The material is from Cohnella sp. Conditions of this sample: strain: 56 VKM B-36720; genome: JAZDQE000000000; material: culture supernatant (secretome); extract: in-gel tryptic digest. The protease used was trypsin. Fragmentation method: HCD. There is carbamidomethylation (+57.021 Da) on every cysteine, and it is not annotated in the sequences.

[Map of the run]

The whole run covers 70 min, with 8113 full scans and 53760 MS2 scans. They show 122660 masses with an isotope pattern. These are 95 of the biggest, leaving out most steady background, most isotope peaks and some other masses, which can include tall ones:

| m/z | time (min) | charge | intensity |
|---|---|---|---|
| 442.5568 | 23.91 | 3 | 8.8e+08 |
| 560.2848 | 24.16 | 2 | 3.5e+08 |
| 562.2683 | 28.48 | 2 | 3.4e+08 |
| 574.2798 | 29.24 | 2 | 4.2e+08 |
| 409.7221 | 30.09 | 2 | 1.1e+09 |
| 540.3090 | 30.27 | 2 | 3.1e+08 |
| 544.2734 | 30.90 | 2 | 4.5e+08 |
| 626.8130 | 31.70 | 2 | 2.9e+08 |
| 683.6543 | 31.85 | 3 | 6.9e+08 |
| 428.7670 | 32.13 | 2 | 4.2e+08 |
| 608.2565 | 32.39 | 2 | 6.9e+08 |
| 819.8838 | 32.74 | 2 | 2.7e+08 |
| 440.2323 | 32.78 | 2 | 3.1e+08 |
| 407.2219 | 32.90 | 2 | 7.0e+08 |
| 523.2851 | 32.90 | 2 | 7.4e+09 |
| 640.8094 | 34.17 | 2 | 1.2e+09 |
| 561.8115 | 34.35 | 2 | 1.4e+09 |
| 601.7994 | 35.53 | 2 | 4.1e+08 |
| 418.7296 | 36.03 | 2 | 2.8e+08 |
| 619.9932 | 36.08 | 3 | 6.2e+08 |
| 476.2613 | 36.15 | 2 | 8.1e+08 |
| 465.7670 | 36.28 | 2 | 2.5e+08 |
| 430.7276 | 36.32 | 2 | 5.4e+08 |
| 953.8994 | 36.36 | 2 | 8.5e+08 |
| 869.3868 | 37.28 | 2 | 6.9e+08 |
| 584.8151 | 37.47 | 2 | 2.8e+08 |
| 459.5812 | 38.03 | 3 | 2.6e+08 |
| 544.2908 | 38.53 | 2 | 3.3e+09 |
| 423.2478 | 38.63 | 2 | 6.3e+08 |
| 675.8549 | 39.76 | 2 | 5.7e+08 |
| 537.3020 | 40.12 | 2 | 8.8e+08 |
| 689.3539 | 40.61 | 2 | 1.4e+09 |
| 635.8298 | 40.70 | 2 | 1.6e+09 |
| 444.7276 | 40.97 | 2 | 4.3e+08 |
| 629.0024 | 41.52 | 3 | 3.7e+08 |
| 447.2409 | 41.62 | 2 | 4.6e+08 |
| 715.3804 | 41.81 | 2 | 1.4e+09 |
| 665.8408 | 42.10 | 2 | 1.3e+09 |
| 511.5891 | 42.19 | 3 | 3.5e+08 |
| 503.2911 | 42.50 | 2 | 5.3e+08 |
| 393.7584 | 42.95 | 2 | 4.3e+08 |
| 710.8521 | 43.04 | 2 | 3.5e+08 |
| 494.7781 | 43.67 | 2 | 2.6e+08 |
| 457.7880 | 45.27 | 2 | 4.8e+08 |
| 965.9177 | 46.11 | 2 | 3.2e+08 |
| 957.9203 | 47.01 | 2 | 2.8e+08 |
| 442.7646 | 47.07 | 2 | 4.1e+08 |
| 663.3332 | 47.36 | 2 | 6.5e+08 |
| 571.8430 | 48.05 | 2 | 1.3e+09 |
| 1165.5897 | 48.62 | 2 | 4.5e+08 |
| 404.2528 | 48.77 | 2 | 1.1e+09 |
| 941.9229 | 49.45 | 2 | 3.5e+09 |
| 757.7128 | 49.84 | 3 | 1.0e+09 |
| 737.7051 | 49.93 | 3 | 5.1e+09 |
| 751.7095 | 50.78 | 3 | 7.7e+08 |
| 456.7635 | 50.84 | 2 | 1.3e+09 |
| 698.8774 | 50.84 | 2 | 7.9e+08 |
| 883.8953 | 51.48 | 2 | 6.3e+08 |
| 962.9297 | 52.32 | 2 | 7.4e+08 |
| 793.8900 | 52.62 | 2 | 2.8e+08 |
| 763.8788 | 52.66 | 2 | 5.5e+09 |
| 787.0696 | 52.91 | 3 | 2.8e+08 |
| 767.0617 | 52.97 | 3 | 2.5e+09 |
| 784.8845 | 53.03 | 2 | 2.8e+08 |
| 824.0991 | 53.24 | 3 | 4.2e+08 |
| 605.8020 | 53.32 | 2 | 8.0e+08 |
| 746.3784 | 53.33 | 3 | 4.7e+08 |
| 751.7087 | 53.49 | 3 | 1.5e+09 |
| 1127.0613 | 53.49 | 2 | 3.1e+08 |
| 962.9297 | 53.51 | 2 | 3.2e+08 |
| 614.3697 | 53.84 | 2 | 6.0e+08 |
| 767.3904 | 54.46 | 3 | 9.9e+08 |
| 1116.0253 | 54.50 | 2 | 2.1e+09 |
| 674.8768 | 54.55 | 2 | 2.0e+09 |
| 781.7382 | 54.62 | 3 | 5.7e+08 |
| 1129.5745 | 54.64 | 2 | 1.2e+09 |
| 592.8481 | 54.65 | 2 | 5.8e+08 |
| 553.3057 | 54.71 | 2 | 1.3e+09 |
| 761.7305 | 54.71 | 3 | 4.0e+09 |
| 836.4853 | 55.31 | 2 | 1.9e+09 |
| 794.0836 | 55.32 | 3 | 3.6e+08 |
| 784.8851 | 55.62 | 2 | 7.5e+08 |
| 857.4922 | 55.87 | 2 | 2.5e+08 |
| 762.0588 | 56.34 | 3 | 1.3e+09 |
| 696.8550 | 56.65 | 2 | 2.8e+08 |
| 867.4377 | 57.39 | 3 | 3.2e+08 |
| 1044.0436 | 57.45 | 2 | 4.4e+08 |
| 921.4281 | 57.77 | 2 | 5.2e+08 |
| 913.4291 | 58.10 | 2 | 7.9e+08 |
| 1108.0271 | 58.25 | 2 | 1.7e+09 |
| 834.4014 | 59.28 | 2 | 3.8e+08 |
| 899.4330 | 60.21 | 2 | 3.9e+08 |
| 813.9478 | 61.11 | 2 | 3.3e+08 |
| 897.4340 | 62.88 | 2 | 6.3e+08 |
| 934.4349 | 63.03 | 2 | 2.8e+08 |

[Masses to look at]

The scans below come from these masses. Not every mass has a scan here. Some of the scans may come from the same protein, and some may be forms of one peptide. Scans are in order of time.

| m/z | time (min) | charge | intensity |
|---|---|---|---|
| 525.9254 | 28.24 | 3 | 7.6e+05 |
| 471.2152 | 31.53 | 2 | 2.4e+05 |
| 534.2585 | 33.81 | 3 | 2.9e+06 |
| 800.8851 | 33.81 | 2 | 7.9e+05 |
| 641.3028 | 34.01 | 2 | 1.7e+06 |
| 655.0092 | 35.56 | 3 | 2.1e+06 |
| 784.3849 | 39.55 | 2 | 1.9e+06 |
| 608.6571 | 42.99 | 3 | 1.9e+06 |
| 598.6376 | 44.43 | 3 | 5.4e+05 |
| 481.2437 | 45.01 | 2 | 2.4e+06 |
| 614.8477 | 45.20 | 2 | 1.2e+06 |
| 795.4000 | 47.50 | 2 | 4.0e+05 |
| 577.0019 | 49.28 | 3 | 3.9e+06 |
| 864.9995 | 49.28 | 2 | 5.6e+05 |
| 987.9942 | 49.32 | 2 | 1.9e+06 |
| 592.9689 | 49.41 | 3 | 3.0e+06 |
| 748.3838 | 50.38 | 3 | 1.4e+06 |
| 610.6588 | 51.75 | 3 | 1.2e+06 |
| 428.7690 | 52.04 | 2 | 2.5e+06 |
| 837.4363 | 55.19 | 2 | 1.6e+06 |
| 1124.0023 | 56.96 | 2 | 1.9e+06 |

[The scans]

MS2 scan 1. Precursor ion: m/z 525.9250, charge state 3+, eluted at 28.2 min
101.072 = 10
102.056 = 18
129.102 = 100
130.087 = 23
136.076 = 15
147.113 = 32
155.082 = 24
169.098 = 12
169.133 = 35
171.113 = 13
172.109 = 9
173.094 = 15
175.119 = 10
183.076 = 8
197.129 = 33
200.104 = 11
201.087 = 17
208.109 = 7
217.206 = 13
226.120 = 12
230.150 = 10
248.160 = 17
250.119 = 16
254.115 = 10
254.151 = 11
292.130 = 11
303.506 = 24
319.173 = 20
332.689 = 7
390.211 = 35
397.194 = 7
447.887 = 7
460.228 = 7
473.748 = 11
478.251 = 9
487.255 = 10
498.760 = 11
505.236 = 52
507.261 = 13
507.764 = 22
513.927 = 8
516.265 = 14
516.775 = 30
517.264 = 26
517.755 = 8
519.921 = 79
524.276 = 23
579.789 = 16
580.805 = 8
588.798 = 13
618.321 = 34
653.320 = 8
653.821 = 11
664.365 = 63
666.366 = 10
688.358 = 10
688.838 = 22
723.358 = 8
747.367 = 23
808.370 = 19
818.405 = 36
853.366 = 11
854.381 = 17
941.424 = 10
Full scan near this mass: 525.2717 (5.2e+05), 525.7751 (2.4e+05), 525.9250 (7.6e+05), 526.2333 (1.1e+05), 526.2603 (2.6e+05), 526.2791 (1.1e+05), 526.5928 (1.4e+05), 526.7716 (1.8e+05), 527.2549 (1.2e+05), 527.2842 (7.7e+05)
Candidates, best first:
1. QAAEETKAELDASGR	0.99
Protein: Multifunctional fusion protein (msrB, A0ABT6TAZ5, Cohnella hashimotonis)
Peak labels: {"a1": 101.072, "imm. E": 102.056, "a2": 172.109, "y1": 175.119, "b2-NH3": 183.076, "b2": 200.104, "b3-NH3": 254.115, "y3": 319.173, "y4": 390.211, "y9++": 473.748, "y5": 505.236, "prec-H2O+++": 519.921, "y10++": 524.276, "y11-H2O++": 579.789, "y11++": 588.798, "y6": 618.321, "y12++": 653.320, "y12++ M+1": 653.821, "y13++": 688.838, "y7": 747.367, "y8": 818.405, "b9-NH3": 941.424}

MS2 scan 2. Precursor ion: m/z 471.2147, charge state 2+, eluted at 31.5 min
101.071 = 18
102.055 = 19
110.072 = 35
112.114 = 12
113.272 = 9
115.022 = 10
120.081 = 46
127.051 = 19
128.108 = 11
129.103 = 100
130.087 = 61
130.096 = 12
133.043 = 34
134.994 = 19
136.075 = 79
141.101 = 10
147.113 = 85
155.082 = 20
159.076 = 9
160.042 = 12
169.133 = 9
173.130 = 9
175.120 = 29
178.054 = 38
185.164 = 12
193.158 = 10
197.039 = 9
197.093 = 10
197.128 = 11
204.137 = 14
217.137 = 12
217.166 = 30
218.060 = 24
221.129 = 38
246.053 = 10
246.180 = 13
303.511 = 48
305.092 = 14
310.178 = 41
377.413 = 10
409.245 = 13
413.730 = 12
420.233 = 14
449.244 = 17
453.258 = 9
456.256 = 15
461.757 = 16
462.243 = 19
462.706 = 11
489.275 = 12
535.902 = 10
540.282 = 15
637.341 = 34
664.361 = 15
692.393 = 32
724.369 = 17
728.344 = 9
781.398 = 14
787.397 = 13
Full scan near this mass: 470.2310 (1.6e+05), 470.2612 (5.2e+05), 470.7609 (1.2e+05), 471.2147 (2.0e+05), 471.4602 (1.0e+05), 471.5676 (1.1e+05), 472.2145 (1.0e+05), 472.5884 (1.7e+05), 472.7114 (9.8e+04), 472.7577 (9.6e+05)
Candidates, best first:
1. CGSPMVYK	0.99
Protein: a variant or close relative of DNA topoisomerase 1 (topA, A0ABT6THC6, Cohnella hashimotonis)
Peak labels: {"y1-H2O": 129.103, "y1-NH3": 130.087, "a1": 133.043, "imm. Y": 136.075, "y1": 147.113, "b2": 218.060, "b3": 305.092, "y2": 310.178, "y3": 409.245, "prec-NH3++": 462.706, "y4": 540.282, "y5": 637.341, "y6": 724.369, "y7": 781.398}

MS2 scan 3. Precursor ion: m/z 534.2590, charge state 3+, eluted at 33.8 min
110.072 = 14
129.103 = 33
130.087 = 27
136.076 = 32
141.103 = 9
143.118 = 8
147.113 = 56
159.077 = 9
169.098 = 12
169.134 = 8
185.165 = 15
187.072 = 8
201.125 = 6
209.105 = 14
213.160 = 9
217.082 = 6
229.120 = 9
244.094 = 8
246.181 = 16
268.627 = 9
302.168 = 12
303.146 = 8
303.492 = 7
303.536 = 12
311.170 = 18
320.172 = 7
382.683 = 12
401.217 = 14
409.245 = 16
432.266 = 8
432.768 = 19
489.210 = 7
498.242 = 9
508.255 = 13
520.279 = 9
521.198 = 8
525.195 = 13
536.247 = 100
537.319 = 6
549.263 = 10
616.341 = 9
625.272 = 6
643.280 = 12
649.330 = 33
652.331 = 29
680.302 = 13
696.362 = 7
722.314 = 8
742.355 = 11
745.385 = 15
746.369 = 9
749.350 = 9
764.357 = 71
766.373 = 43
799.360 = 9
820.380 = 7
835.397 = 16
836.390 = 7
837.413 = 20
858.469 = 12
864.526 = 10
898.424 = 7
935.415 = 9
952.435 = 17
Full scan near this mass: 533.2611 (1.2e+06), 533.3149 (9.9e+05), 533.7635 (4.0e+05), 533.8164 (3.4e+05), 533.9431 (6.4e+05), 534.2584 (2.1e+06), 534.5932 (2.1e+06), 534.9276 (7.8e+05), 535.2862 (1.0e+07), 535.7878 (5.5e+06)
Candidates, best first:
1. YRSEIDANDQYVK	0.99
Protein: Flagellar hook-associated protein FlgL (flgL, A0ABT6TWM0, Cohnella hashimotonis)
Peak labels: {"y1-H2O": 129.103, "y1-NH3": 130.087, "imm. Y": 136.076, "y1": 147.113, "DA-CO internal": 159.077, "DA internal": 187.072, "ID-CO internal": 201.125, "SE internal": 217.082, "ID internal": 229.120, "DQ internal": 244.094, "y2": 246.181, "b4++": 268.627, "b2-NH3": 303.146, "b2": 320.172, "b6++": 382.683, "y3": 409.245, "a4": 508.255, "y4-NH3": 520.279, "NDQY internal": 521.198, "b4": 536.247, "b5": 649.330, "y5": 652.331, "y6-NH3": 749.350, "b6": 764.357, "y6": 766.373, "y7-NH3": 820.380, "b7": 835.397, "y7": 837.413, "y8-NH3": 935.415, "y8": 952.435}

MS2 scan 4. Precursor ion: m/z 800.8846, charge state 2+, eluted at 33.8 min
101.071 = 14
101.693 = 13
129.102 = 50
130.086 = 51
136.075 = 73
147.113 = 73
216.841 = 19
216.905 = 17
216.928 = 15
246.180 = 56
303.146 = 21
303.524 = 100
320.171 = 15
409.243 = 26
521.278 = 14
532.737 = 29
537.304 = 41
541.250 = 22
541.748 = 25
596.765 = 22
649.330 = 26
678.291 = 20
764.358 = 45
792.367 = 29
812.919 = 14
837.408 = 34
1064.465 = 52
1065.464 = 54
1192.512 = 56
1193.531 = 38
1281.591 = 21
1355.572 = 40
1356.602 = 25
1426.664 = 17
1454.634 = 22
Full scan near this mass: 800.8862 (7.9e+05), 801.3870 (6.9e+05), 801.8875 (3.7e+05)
The same neutral mass as scan 3, in a different charge state and at about the same time. Shared peaks include scan 3's b2, b5, b6, y1, y2, y3 and y7.
Candidates, best first:
1. YRSEIDANDQYVK	0.99
Protein: Flagellar hook-associated protein FlgL (flgL, A0ABT6TWM0, Cohnella hashimotonis)
Peak labels: {"imm. Q": 101.071, "y1-H2O": 129.102, "y1-NH3": 130.086, "imm. Y": 136.075, "y1": 147.113, "y2": 246.180, "b2-NH3": 303.146, "b2": 320.171, "y3": 409.243, "b9++": 532.737, "y4": 537.304, "b10++": 596.765, "b5": 649.330, "b11++": 678.291, "b6": 764.358, "prec-NH3++": 792.367, "y7": 837.408, "b9": 1064.465, "b9 M+1": 1065.464, "b10": 1192.512, "y11": 1281.591, "b11": 1355.572, "a12": 1426.664, "b12": 1454.634}

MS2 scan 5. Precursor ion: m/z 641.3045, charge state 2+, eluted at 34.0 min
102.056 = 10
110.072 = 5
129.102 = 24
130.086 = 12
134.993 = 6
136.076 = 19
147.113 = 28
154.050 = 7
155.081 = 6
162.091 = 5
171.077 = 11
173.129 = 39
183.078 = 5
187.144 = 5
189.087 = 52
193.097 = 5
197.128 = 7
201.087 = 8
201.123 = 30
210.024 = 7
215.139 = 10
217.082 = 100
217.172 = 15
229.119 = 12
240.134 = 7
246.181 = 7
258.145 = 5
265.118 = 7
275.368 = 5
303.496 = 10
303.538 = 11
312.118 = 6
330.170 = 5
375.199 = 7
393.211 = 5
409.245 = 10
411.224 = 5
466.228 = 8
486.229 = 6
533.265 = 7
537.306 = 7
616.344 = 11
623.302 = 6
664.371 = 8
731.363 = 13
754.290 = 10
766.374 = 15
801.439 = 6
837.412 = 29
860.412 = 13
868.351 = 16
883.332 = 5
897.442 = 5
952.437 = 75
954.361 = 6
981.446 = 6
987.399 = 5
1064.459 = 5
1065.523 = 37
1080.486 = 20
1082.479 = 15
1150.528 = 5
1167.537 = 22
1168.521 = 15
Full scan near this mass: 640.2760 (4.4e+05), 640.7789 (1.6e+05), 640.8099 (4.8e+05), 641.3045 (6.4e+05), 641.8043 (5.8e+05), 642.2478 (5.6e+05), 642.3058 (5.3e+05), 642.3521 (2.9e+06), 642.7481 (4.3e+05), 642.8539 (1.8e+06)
Compared with scan 4, the neutral mass is about 319.16 Da lighter. The peaks in common include scan 4's y1, y2, y3, y4 and y7. Moved by the same mass: scan 4's b5 to 330.170 (b3 here).
Candidates, best first:
1. SEIDANDQYVK	0.99
Protein: Flagellar hook-associated protein FlgL (flgL, A0ABT6TWM0, Cohnella hashimotonis)
Peak labels: {"imm. E": 102.056, "y1-H2O": 129.102, "y1-NH3": 130.086, "imm. Y": 136.076, "y1": 147.113, "a2": 189.087, "ID-CO internal": 201.123, "b2": 217.082, "ID internal": 229.119, "y2": 246.181, "b3": 330.170, "y3": 409.245, "y9++": 533.265, "y4": 537.306, "y6": 766.374, "y7": 837.412, "y8": 952.437, "y9": 1065.523}

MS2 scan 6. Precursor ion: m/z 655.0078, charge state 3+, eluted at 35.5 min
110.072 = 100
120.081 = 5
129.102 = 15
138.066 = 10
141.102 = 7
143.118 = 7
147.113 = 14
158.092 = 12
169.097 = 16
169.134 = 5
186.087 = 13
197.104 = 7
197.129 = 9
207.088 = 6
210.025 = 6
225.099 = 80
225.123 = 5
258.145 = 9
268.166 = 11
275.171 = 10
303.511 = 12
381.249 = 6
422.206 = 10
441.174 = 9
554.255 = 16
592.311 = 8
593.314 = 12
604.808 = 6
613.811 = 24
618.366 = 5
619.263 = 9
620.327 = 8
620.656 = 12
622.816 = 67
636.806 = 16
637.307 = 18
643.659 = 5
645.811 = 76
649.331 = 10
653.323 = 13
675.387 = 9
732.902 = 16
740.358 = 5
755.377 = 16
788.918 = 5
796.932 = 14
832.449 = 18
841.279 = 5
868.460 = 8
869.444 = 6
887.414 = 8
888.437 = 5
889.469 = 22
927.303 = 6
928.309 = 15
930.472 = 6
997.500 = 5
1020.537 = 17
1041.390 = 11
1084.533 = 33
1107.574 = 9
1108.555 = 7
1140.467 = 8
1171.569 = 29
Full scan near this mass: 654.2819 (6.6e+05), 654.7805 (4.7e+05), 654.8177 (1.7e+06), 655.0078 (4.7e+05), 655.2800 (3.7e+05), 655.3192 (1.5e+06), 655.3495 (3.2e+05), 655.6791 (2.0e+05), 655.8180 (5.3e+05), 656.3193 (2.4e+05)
Candidates, best first:
1. NANAQDAHEAIRPTSVLR	0.90
Protein: DNA topoisomerase 1 (topA, A0ABT6THC6, Cohnella hashimotonis)
Peak labels: {"imm. H": 110.072, "a2": 158.092, "b2": 186.087, "y16+++": 593.314, "b12-H2O++": 637.307, "prec-NH3+++": 649.331, "y12++": 675.387, "y13++": 732.902, "y14++": 796.932, "y15++": 832.449, "y16++": 889.469}

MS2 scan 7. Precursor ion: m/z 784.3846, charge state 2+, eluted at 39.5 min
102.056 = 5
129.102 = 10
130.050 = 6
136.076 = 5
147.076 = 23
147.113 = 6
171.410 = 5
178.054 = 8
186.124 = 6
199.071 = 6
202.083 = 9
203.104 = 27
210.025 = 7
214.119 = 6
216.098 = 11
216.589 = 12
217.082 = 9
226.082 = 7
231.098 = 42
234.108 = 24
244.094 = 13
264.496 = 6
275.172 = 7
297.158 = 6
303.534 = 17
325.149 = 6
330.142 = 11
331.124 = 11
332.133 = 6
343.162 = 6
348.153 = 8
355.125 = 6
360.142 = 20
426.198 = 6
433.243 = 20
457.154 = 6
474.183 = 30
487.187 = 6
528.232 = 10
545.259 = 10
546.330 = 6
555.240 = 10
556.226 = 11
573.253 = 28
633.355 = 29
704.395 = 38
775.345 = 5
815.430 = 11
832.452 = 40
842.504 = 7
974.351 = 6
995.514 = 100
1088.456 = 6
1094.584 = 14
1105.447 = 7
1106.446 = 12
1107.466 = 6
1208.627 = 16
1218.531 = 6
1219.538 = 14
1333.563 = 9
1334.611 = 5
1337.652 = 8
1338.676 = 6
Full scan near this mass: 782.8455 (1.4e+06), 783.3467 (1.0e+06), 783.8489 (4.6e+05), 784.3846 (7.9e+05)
Candidates, best first:
1. TEENVYQASLSAGAK	0.99
Protein: Flagellar hook-associated protein FlgL (flgL, A0ABT6TWM0, Cohnella hashimotonis)
Peak labels: {"imm. E": 102.056, "y1-H2O": 129.102, "imm. Y": 136.076, "y1": 147.113, "NV-CO internal": 186.124, "a2": 203.104, "NV internal": 214.119, "SAG internal": 216.098, "EN-H2O internal": 226.082, "b2": 231.098, "EN internal": 244.094, "y3": 275.172, "ENV-H2O internal": 325.149, "ENV internal": 343.162, "b3": 360.142, "y5": 433.243, "b4-NH3": 457.154, "b4": 474.183, "a5": 545.259, "y6": 546.330, "b5-H2O": 555.240, "b5-NH3": 556.226, "b5": 573.253, "y7": 633.355, "y8": 704.395, "y9-NH3": 815.430, "y9": 832.452, "y10": 995.514, "y11": 1094.584, "y12": 1208.627, "y13": 1337.652}

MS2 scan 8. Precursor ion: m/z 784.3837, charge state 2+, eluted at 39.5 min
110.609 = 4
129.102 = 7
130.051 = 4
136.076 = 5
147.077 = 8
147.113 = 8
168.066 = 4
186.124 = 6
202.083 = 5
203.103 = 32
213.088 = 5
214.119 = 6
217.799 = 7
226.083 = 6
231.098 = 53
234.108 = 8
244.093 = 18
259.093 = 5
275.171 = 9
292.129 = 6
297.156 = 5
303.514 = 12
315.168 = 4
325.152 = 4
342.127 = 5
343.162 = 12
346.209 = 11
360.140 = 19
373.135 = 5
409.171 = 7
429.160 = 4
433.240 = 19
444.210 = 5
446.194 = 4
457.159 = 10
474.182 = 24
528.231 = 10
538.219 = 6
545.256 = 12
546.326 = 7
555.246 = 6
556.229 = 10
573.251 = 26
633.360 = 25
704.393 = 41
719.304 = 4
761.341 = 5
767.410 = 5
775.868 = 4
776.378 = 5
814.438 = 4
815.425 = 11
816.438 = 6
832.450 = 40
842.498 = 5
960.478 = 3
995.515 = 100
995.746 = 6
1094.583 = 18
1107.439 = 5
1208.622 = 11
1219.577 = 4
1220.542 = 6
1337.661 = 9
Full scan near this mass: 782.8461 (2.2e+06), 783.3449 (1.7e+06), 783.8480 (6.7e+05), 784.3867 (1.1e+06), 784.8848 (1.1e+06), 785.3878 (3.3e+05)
The same precursor as scan 7 and at about the same time. Recurring here: that scan's y6, y7, y8, y9, y10, y11, y12 and y13.
Candidates, best first:
1. TEENVYQASLSAGAK	0.99
Protein: Flagellar hook-associated protein FlgL (flgL, A0ABT6TWM0, Cohnella hashimotonis)
Peak labels: {"y1-H2O": 129.102, "imm. Y": 136.076, "y1": 147.113, "NV-CO internal": 186.124, "a2": 203.103, "b2-H2O": 213.088, "NV internal": 214.119, "EN-H2O internal": 226.083, "b2": 231.098, "EN internal": 244.093, "EE internal": 259.093, "y3": 275.171, "YQ internal": 292.129, "ENV-H2O internal": 325.152, "b3-H2O": 342.127, "ENV internal": 343.162, "y4": 346.209, "b3": 360.140, "EEN internal": 373.135, "y5": 433.240, "b4-NH3": 457.159, "b4": 474.182, "a5": 545.256, "y6": 546.326, "b5-H2O": 555.246, "b5-NH3": 556.229, "b5": 573.251, "y7": 633.360, "y8": 704.393, "prec-NH3++": 775.868, "y9-H2O": 814.438, "y9-NH3": 815.425, "y9": 832.450, "y10": 995.515, "y11": 1094.583, "y12": 1208.622, "y13": 1337.661}

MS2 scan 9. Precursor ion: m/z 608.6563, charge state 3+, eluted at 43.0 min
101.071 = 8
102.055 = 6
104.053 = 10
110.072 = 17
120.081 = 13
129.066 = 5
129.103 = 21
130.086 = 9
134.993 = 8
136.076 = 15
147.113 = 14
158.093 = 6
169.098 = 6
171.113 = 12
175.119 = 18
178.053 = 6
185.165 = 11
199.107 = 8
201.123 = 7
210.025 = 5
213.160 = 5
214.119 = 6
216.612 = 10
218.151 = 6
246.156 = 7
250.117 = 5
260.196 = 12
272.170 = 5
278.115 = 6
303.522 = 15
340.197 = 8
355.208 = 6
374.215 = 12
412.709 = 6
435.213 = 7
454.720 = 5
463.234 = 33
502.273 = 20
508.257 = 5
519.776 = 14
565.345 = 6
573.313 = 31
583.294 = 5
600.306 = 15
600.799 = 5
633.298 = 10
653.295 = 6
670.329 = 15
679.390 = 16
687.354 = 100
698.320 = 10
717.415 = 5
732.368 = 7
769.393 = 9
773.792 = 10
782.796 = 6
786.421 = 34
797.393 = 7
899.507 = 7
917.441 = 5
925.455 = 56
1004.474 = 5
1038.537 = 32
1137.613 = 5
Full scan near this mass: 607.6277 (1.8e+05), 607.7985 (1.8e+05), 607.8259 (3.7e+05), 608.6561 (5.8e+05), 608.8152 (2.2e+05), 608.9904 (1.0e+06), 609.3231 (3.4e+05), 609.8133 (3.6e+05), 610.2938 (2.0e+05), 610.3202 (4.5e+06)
Candidates, best first:
1. TPRPINMDLVNAQQAR	0.99
Protein: DNA topoisomerase 1 (topA, A0ABT6THC6, Cohnella hashimotonis)
Peak labels: {"imm. Q": 101.071, "imm. M": 104.053, "y1-NH3": 158.093, "a2": 171.113, "y1": 175.119, "LV-CO internal": 185.165, "b2": 199.107, "LV internal": 213.160, "VN internal": 214.119, "y2": 246.156, "b6++": 340.197, "b3": 355.208, "y3": 374.215, "b8-NH3++": 454.720, "b8++": 463.234, "y4": 502.273, "b9++": 519.776, "b5": 565.345, "y5": 573.313, "y6-NH3": 670.329, "b6": 679.390, "y6": 687.354, "y7-NH3": 769.393, "y7": 786.421, "y8": 899.507, "b8": 925.455, "b9": 1038.537, "b10": 1137.613}

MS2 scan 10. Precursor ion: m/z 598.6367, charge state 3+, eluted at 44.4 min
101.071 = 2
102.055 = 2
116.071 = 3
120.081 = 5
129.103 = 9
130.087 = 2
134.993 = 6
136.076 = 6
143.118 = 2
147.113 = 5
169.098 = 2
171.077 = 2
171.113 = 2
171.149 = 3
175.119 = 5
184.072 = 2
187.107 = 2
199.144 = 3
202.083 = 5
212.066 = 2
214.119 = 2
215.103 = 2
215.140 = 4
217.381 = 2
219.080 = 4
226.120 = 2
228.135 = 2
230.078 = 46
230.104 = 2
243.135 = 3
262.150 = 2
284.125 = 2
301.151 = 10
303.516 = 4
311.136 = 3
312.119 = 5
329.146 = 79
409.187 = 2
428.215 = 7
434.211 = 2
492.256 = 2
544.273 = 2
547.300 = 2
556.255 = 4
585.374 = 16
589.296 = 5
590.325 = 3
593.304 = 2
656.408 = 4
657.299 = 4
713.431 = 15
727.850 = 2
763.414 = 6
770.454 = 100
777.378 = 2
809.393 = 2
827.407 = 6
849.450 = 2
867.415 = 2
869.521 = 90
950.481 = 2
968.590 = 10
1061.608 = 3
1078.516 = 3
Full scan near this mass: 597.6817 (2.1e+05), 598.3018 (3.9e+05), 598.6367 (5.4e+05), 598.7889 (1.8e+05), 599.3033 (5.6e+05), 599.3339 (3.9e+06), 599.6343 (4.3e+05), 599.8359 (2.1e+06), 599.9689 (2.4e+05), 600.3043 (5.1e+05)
Candidates, best first:
1. INKPSDDPVGLTFSM[Oxidation]R isolated at M+1	0.80
2. something else	0.20
Protein: Flagellar hook-associated protein FlgL (flgL, A0ABT6TWM0, Cohnella hashimotonis), if the peptide is right
Peak labels: {"imm. F": 120.081, "y1": 175.119, "b2": 228.135, "b5-NH3++": 262.150, "y3": 409.187, "b8++": 434.211, "y4-CH4SO": 492.256, "y4": 556.255, "y5-CH4SO": 593.304, "y5": 657.299, "b14-NH3++": 727.850, "y7-CH4SO": 763.414, "y7-H2O": 809.393, "y7": 827.407, "b8": 867.415}

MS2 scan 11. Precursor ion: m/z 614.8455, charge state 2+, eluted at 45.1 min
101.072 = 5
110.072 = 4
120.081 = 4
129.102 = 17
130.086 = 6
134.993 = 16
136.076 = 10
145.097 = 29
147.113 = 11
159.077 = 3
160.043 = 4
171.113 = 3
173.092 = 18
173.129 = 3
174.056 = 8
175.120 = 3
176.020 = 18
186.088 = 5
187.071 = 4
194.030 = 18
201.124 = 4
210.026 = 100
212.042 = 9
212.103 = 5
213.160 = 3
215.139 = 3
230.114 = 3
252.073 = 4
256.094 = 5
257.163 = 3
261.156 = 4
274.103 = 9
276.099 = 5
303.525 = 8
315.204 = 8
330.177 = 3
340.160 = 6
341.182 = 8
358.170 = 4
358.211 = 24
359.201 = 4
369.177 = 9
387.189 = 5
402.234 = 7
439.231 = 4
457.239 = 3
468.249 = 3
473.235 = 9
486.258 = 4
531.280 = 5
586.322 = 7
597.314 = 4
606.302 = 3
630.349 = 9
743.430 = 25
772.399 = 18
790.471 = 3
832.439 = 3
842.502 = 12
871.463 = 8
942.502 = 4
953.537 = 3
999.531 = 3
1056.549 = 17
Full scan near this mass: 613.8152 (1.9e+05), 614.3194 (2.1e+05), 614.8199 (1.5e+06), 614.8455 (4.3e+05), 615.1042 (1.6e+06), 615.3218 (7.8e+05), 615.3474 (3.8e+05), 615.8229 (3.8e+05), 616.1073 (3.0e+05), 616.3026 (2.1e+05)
Candidates, best first:
1. ADSLVIVESPAK	0.99
Protein: DNA topoisomerase 1 (topA, A0ABT6THC6, Cohnella hashimotonis)
Peak labels: {"y1-H2O": 129.102, "y1-NH3": 130.086, "y1": 147.113, "a2": 159.077, "b2": 187.071, "y2-NH3": 201.124, "b3-H2O": 256.094, "b3": 274.103, "y3": 315.204, "b4-H2O": 369.177, "b4": 387.189, "y4": 402.234, "b5-H2O": 468.249, "b5": 486.258, "y5": 531.280, "y6": 630.349, "y7": 743.430, "y8": 842.502}

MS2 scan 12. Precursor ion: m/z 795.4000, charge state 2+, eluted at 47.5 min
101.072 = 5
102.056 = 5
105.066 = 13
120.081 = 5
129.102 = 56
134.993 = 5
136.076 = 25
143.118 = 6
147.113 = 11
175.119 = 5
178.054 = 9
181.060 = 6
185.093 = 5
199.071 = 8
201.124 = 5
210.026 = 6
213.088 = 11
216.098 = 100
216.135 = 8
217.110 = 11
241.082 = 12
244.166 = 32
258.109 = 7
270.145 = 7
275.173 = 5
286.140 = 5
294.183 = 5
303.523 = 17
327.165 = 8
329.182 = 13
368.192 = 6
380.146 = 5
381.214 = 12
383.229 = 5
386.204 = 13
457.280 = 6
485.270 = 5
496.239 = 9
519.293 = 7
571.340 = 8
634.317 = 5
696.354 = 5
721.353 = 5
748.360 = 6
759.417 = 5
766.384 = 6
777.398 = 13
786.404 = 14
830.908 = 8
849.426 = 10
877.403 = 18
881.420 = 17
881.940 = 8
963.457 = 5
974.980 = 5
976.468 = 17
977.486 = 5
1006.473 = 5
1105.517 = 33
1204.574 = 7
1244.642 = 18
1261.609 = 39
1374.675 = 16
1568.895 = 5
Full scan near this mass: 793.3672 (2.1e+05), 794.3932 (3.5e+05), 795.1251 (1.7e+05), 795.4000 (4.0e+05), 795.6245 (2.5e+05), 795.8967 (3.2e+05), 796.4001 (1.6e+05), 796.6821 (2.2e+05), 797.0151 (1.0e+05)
Candidates, best first:
1. SQIGVEVENDFQPK	0.90
Protein: DNA topoisomerase 1 (topA, A0ABT6THC6, Cohnella hashimotonis)
Peak labels: {"imm. Q": 101.072, "imm. E": 102.056, "imm. F": 120.081, "y1-H2O": 129.102, "y1": 147.113, "b2-NH3": 199.071, "b2": 216.098, "y2": 244.166, "GVE internal": 286.140, "b3": 329.182, "b4-H2O": 368.192, "b4": 386.204, "b5": 485.270, "y4": 519.293, "y5": 634.317, "b7-NH3": 696.354, "y6": 748.360, "y7": 877.403, "y8": 976.468, "y9": 1105.517, "y10": 1204.574, "y11": 1261.609, "y12": 1374.675}

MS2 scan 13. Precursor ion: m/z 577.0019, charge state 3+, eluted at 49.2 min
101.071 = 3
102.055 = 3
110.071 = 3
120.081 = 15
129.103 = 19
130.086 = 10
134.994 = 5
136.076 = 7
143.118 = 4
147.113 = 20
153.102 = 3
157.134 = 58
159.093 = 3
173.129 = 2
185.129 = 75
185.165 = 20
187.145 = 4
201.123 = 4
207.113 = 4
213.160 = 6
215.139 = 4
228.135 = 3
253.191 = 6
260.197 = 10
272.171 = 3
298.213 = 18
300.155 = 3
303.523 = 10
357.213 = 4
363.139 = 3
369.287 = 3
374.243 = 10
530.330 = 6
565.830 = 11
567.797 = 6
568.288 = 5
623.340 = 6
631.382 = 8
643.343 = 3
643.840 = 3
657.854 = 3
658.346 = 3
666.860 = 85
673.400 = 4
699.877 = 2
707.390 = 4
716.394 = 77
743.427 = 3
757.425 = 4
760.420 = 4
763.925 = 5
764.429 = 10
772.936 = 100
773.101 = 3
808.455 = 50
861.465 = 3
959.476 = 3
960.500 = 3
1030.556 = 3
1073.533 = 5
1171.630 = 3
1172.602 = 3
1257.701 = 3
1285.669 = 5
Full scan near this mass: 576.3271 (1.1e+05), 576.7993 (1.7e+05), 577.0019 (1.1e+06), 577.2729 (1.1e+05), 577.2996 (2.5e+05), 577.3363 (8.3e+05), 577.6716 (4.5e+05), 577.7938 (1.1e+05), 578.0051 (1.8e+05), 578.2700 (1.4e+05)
Candidates, best first:
1. LALVSDRLTQ[Deamidated]TGVNLK	0.99
Protein: Flagellar hook-associated protein FlgL (flgL, A0ABT6TWM0, Cohnella hashimotonis)
Peak labels: {"y1-H2O": 129.103, "y1-NH3": 130.086, "y1": 147.113, "a2": 157.134, "b2": 185.129, "LV-CO internal": 185.165, "LT-CO internal": 187.145, "LV internal": 213.160, "LT internal": 215.139, "NL internal": 228.135, "y2": 260.197, "b3": 298.213, "y3-NH3": 357.213, "y3": 374.243, "y5": 530.330, "y10++": 565.830, "y11++": 623.340, "y6": 631.382, "y12-H2O++": 657.854, "y12-NH3++": 658.346, "y12++": 666.860, "y13-H2O++": 707.390, "y13++": 716.394, "y7": 760.420, "y14-H2O++": 763.925, "y14-NH3++": 764.429, "y14++": 772.936, "y15++": 808.455, "y8": 861.465}

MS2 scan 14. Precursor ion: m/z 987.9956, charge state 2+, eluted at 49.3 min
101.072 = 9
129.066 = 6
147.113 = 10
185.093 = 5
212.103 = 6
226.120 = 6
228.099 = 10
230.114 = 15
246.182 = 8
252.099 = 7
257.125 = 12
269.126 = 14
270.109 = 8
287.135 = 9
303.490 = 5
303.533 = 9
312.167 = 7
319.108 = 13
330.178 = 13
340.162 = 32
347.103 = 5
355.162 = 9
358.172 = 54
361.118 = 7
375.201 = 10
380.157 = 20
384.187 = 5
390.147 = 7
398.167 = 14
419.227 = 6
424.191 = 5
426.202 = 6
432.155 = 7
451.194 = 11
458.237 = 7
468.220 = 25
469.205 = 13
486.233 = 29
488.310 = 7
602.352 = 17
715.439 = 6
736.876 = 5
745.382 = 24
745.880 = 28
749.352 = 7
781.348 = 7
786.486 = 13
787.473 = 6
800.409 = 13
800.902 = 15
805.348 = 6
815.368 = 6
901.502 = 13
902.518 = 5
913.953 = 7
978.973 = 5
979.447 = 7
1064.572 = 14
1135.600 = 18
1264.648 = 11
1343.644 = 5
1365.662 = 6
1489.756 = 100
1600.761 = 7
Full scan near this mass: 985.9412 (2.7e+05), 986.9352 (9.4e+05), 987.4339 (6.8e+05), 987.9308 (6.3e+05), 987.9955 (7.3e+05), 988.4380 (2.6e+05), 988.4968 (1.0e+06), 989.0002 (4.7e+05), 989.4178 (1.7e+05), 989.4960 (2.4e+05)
Candidates, best first:
1. GATGAQPQEAYDAINLEVK	0.99
Protein: Flagellar hook-associated protein FlgL (flgL, A0ABT6TWM0, Cohnella hashimotonis)
Peak labels: {"a2": 101.072, "b2": 129.066, "y1": 147.113, "b3-H2O": 212.103, "QP internal": 226.120, "b3": 230.114, "y2": 246.182, "GAQ internal": 257.125, "b4-H2O": 269.126, "b4": 287.135, "a5": 330.178, "b5-H2O": 340.162, "PQE internal": 355.162, "b5": 358.172, "PQEA internal": 426.202, "a6": 458.237, "b6-H2O": 468.220, "b6-NH3": 469.205, "b6": 486.233, "y4": 488.310, "y5": 602.352, "y6": 715.439, "y13-NH3++": 736.876, "y13++": 745.382, "y13++ M+1": 745.880, "y14-H2O++": 800.409, "y14-NH3++": 800.902, "y8": 901.502, "y9": 1064.572, "y10": 1135.600, "y11": 1264.648, "y13": 1489.756, "b16": 1600.761}

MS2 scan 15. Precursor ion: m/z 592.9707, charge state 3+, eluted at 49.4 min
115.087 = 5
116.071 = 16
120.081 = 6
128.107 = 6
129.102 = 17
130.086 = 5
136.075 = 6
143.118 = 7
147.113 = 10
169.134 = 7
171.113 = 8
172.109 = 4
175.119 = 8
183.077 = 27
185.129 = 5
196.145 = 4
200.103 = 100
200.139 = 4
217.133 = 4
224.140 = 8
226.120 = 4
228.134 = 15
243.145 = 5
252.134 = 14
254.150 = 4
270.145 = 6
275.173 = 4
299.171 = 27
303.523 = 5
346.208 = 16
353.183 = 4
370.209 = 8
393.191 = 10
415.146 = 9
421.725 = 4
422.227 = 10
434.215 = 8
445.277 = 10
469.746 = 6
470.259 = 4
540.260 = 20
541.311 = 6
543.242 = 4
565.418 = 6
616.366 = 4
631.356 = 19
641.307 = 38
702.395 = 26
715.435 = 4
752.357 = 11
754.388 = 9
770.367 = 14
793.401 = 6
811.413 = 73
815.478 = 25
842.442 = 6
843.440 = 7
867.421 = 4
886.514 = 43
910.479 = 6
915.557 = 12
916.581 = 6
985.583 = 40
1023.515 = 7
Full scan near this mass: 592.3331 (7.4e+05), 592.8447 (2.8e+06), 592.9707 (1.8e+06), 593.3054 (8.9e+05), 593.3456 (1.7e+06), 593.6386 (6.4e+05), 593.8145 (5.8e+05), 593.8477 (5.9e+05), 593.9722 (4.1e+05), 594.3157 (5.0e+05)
Candidates, best first:
1. INKPSDDPVGLTFSMR	0.99
Protein: Flagellar hook-associated protein FlgL (flgL, A0ABT6TWM0, Cohnella hashimotonis)
Peak labels: {"imm. F": 120.081, "y1": 175.119, "a2": 200.139, "b2": 228.134, "PVG internal": 254.150, "y3": 393.191, "PSDD internal": 415.146, "b8++": 434.215, "y4": 540.260, "y5": 641.307, "b7-H2O": 752.357, "y6": 754.388, "b7": 770.367, "y7-H2O": 793.401, "y7": 811.413, "b8": 867.421, "y8": 910.479, "b10": 1023.515}
Further peaks fit a co-eluting peptide: AQVALAWVAQK (2+), giving y1 147.113, b2 200.103, y2 275.173, b3 299.171, y3 346.208, b4 370.209, y4 445.277, y5 631.356, y6 702.395, y7 815.478, y8 886.514, y9 985.583

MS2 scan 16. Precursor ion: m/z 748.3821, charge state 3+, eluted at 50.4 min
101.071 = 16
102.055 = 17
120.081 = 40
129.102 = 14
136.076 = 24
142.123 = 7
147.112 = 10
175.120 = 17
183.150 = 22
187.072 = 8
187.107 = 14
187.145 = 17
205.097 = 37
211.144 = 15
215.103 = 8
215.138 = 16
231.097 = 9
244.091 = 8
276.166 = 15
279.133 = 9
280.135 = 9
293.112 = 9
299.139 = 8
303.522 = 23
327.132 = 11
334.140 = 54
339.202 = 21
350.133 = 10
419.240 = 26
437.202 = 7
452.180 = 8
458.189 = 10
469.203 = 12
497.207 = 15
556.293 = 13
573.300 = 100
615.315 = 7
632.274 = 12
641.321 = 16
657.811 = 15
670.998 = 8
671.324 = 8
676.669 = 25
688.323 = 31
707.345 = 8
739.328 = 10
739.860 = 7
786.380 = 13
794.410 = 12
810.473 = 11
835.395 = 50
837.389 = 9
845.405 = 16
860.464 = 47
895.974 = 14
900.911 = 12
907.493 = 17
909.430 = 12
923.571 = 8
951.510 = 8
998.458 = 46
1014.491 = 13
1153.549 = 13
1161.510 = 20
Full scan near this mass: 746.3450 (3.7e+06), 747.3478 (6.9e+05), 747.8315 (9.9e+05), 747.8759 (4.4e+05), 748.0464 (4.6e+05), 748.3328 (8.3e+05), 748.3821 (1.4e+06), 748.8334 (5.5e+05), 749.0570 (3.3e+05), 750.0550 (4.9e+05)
Candidates, best first:
1. LTPLQFEVTQNNATEHPFR isolated at M+1	0.99
Protein: Multifunctional fusion protein (msrB, A0ABT6TAZ5, Cohnella hashimotonis)
Peak labels: {"imm. Q": 101.071, "imm. E": 102.055, "imm. F": 120.081, "y1": 175.120, "a2": 187.145, "b2": 215.138, "y3": 419.240, "y4": 556.293, "y11++": 657.811, "y17+++": 676.669, "y12++": 707.345, "y6": 786.380, "y14++": 845.405, "y15-NH3++": 900.911, "y15++": 909.430, "y17++": 1014.491}

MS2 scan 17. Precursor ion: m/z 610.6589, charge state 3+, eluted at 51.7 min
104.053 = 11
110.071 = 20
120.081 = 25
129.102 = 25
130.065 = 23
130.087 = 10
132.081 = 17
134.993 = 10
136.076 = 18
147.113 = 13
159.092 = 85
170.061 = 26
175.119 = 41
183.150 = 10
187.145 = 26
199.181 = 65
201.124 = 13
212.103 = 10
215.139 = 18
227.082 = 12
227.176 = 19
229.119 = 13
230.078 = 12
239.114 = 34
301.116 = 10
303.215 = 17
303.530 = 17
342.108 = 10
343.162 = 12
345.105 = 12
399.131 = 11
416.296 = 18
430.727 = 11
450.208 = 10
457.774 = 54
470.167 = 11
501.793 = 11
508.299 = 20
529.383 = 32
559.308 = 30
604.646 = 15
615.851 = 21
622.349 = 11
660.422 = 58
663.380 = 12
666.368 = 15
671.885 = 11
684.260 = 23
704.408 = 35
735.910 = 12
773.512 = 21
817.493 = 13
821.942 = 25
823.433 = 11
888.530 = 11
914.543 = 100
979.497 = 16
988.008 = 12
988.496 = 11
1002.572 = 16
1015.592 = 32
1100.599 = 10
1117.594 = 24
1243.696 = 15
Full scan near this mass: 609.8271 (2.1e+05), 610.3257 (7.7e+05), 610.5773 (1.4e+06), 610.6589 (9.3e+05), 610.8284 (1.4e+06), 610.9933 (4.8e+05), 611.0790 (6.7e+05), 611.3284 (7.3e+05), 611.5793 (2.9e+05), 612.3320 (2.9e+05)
Candidates, best first:
1. WGDGAVDITPLSSLNKR isolated at M+1	0.99
Protein: NH(3)-dependent NAD(+) synthetase (nadE, A0ABT6TN84, Cohnella hashimotonis)
Peak labels: {"imm. W": 159.092, "y1": 175.119, "GDG internal": 230.078, "GDGA internal": 301.116, "y2": 303.215, "DGAV internal": 343.162, "y8++": 457.774, "y9++": 508.299, "prec-NH3+++": 604.646, "y11++": 622.349, "y12-NH3++": 663.380, "y12++": 671.885, "y6": 704.408, "y14++": 735.910, "y7": 817.493, "y16++": 821.942, "y8": 914.543, "y9": 1015.592, "y11": 1243.696}

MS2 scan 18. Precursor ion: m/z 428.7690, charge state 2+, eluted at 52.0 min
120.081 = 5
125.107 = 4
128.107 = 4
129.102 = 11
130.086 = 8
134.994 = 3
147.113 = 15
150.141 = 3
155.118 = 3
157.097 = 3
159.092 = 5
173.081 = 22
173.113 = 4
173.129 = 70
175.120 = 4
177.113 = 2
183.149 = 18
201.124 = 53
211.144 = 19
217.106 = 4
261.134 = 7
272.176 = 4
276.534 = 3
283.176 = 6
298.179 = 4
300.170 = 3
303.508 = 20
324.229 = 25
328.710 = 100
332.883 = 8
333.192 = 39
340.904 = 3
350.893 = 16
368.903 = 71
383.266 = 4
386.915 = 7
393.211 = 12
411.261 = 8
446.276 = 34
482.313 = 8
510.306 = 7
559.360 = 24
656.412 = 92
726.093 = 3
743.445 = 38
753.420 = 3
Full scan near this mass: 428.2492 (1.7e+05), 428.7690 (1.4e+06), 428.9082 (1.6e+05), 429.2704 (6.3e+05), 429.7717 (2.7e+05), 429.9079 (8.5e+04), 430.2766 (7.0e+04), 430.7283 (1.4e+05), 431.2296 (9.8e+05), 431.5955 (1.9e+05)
Candidates, best first:
1. ISPLLWK	0.99
Protein: DNA topoisomerase 1 (topA, A0ABT6THC6, Cohnella hashimotonis)
Peak labels: {"y1-H2O": 129.102, "y1-NH3": 130.086, "y1": 147.113, "imm. W": 159.092, "a2": 173.129, "PL-CO internal": 183.149, "b2": 201.124, "PL internal": 211.144, "LW-CO internal": 272.176, "b3": 298.179, "LW internal": 300.170, "PLL internal": 324.229, "y5++": 328.710, "y2": 333.192, "a4": 383.266, "b4": 411.261, "y3": 446.276, "PLLW internal": 510.306, "y4": 559.360, "y5": 656.412, "y6": 743.445}

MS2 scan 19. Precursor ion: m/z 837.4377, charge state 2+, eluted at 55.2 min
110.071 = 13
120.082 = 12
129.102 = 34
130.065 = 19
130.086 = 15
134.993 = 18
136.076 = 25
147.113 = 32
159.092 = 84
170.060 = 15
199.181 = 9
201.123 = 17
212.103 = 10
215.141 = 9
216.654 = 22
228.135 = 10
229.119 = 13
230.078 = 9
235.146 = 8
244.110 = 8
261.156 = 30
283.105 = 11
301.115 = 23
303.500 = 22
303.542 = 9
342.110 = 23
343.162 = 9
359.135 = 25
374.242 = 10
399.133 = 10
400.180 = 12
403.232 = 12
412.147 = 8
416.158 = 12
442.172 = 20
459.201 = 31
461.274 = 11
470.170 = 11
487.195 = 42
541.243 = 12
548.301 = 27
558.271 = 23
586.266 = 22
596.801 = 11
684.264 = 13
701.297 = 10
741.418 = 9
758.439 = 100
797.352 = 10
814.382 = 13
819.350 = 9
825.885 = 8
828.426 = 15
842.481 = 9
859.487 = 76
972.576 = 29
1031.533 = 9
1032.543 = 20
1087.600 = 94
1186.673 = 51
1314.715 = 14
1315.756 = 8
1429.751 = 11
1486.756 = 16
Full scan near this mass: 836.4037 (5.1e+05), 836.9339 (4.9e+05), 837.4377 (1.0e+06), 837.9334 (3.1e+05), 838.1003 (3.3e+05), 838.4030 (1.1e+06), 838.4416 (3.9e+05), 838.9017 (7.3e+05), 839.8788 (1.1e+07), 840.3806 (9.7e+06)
Candidates, best first:
1. WGDGAVDITPLSSLNK isolated at M+1	0.99
Protein: NH(3)-dependent NAD(+) synthetase (nadE, A0ABT6TN84, Cohnella hashimotonis)
Peak labels: {"y1-H2O": 129.102, "y1-NH3": 130.086, "y1": 147.113, "imm. W": 159.092, "LS internal": 201.123, "IT internal": 215.141, "LN internal": 228.135, "DI internal": 229.119, "GDG internal": 230.078, "b2": 244.110, "y2": 261.156, "GDGA internal": 301.115, "DGAV internal": 343.162, "b3": 359.135, "y3": 374.242, "b4": 416.158, "a5": 459.201, "y4": 461.274, "b5": 487.195, "y5": 548.301, "a6": 558.271, "b6": 586.266, "b7": 701.297, "y7-NH3": 741.418, "y7": 758.439, "b8": 814.382, "prec-NH3++": 828.426, "y8": 859.487, "y9": 972.576, "y10": 1087.600, "y11": 1186.673, "y13": 1314.715, "y14": 1429.751, "y15": 1486.756}

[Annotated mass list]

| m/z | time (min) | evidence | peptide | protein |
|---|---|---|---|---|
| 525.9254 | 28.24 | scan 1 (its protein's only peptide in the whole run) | QAAEETKAELDASGR | msrB (rests on one peptide) |
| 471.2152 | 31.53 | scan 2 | CGSPMVYK | a variant or close relative of topA |
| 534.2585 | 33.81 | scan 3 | YRSEIDANDQYVK | flgL |
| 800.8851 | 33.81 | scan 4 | YRSEIDANDQYVK | flgL |
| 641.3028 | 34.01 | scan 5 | SEIDANDQYVK | flgL |
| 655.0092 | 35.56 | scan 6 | NANAQDAHEAIRPTSVLR | topA |
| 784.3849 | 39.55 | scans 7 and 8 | TEENVYQASLSAGAK | flgL |
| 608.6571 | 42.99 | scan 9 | TPRPINMDLVNAQQAR | topA |
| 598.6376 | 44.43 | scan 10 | INKPSDDPVGLTFSM[Oxidation]R isolated at M+1 (uncertain) | flgL, if the peptide is right |
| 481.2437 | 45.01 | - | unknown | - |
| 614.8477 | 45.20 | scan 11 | ADSLVIVESPAK | topA |
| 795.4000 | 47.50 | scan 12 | SQIGVEVENDFQPK | topA |
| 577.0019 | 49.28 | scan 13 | LALVSDRLTQ[Deamidated]TGVNLK | flgL |
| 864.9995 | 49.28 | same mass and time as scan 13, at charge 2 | LALVSDRLTQ[Deamidated]TGVNLK | flgL |
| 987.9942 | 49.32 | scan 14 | GATGAQPQEAYDAINLEVK | flgL |
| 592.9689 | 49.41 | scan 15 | INKPSDDPVGLTFSMR | flgL |
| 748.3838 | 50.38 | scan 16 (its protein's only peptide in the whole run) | LTPLQFEVTQNNATEHPFR isolated at M+1 | msrB (rests on one peptide) |
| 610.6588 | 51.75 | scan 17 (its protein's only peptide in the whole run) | WGDGAVDITPLSSLNKR isolated at M+1 | nadE (rests on one peptide) |
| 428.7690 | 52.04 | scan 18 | ISPLLWK | topA |
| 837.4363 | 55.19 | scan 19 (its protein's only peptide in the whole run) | WGDGAVDITPLSSLNK isolated at M+1 | nadE (rests on one peptide) |
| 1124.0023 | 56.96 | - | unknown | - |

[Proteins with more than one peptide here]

- Scans 1 and 16: 2 peptides of Multifunctional fusion protein (msrB, A0ABT6TAZ5, Cohnella hashimotonis). These scans cover residues 110-124 and 187-205 of its 321 residues.
- Scans 2, 6, 9, 11, 12 and 18: 6 peptides of DNA topoisomerase 1 (topA, A0ABT6THC6, Cohnella hashimotonis) or of its close relatives.
- Scans 3, 4, 5, 7, 8, 13, 14 and 15: 6 peptides of Flagellar hook-associated protein FlgL (flgL, A0ABT6TWM0, Cohnella hashimotonis). These scans cover residues 38-66, 99-117, 246-261 and 281-295 of its 306 residues. Scan 10 may belong here too.
- Scans 17 and 19: 2 peptides of NH(3)-dependent NAD(+) synthetase (nadE, A0ABT6TN84, Cohnella hashimotonis). These scans cover residues 178-194 of its 269 residues.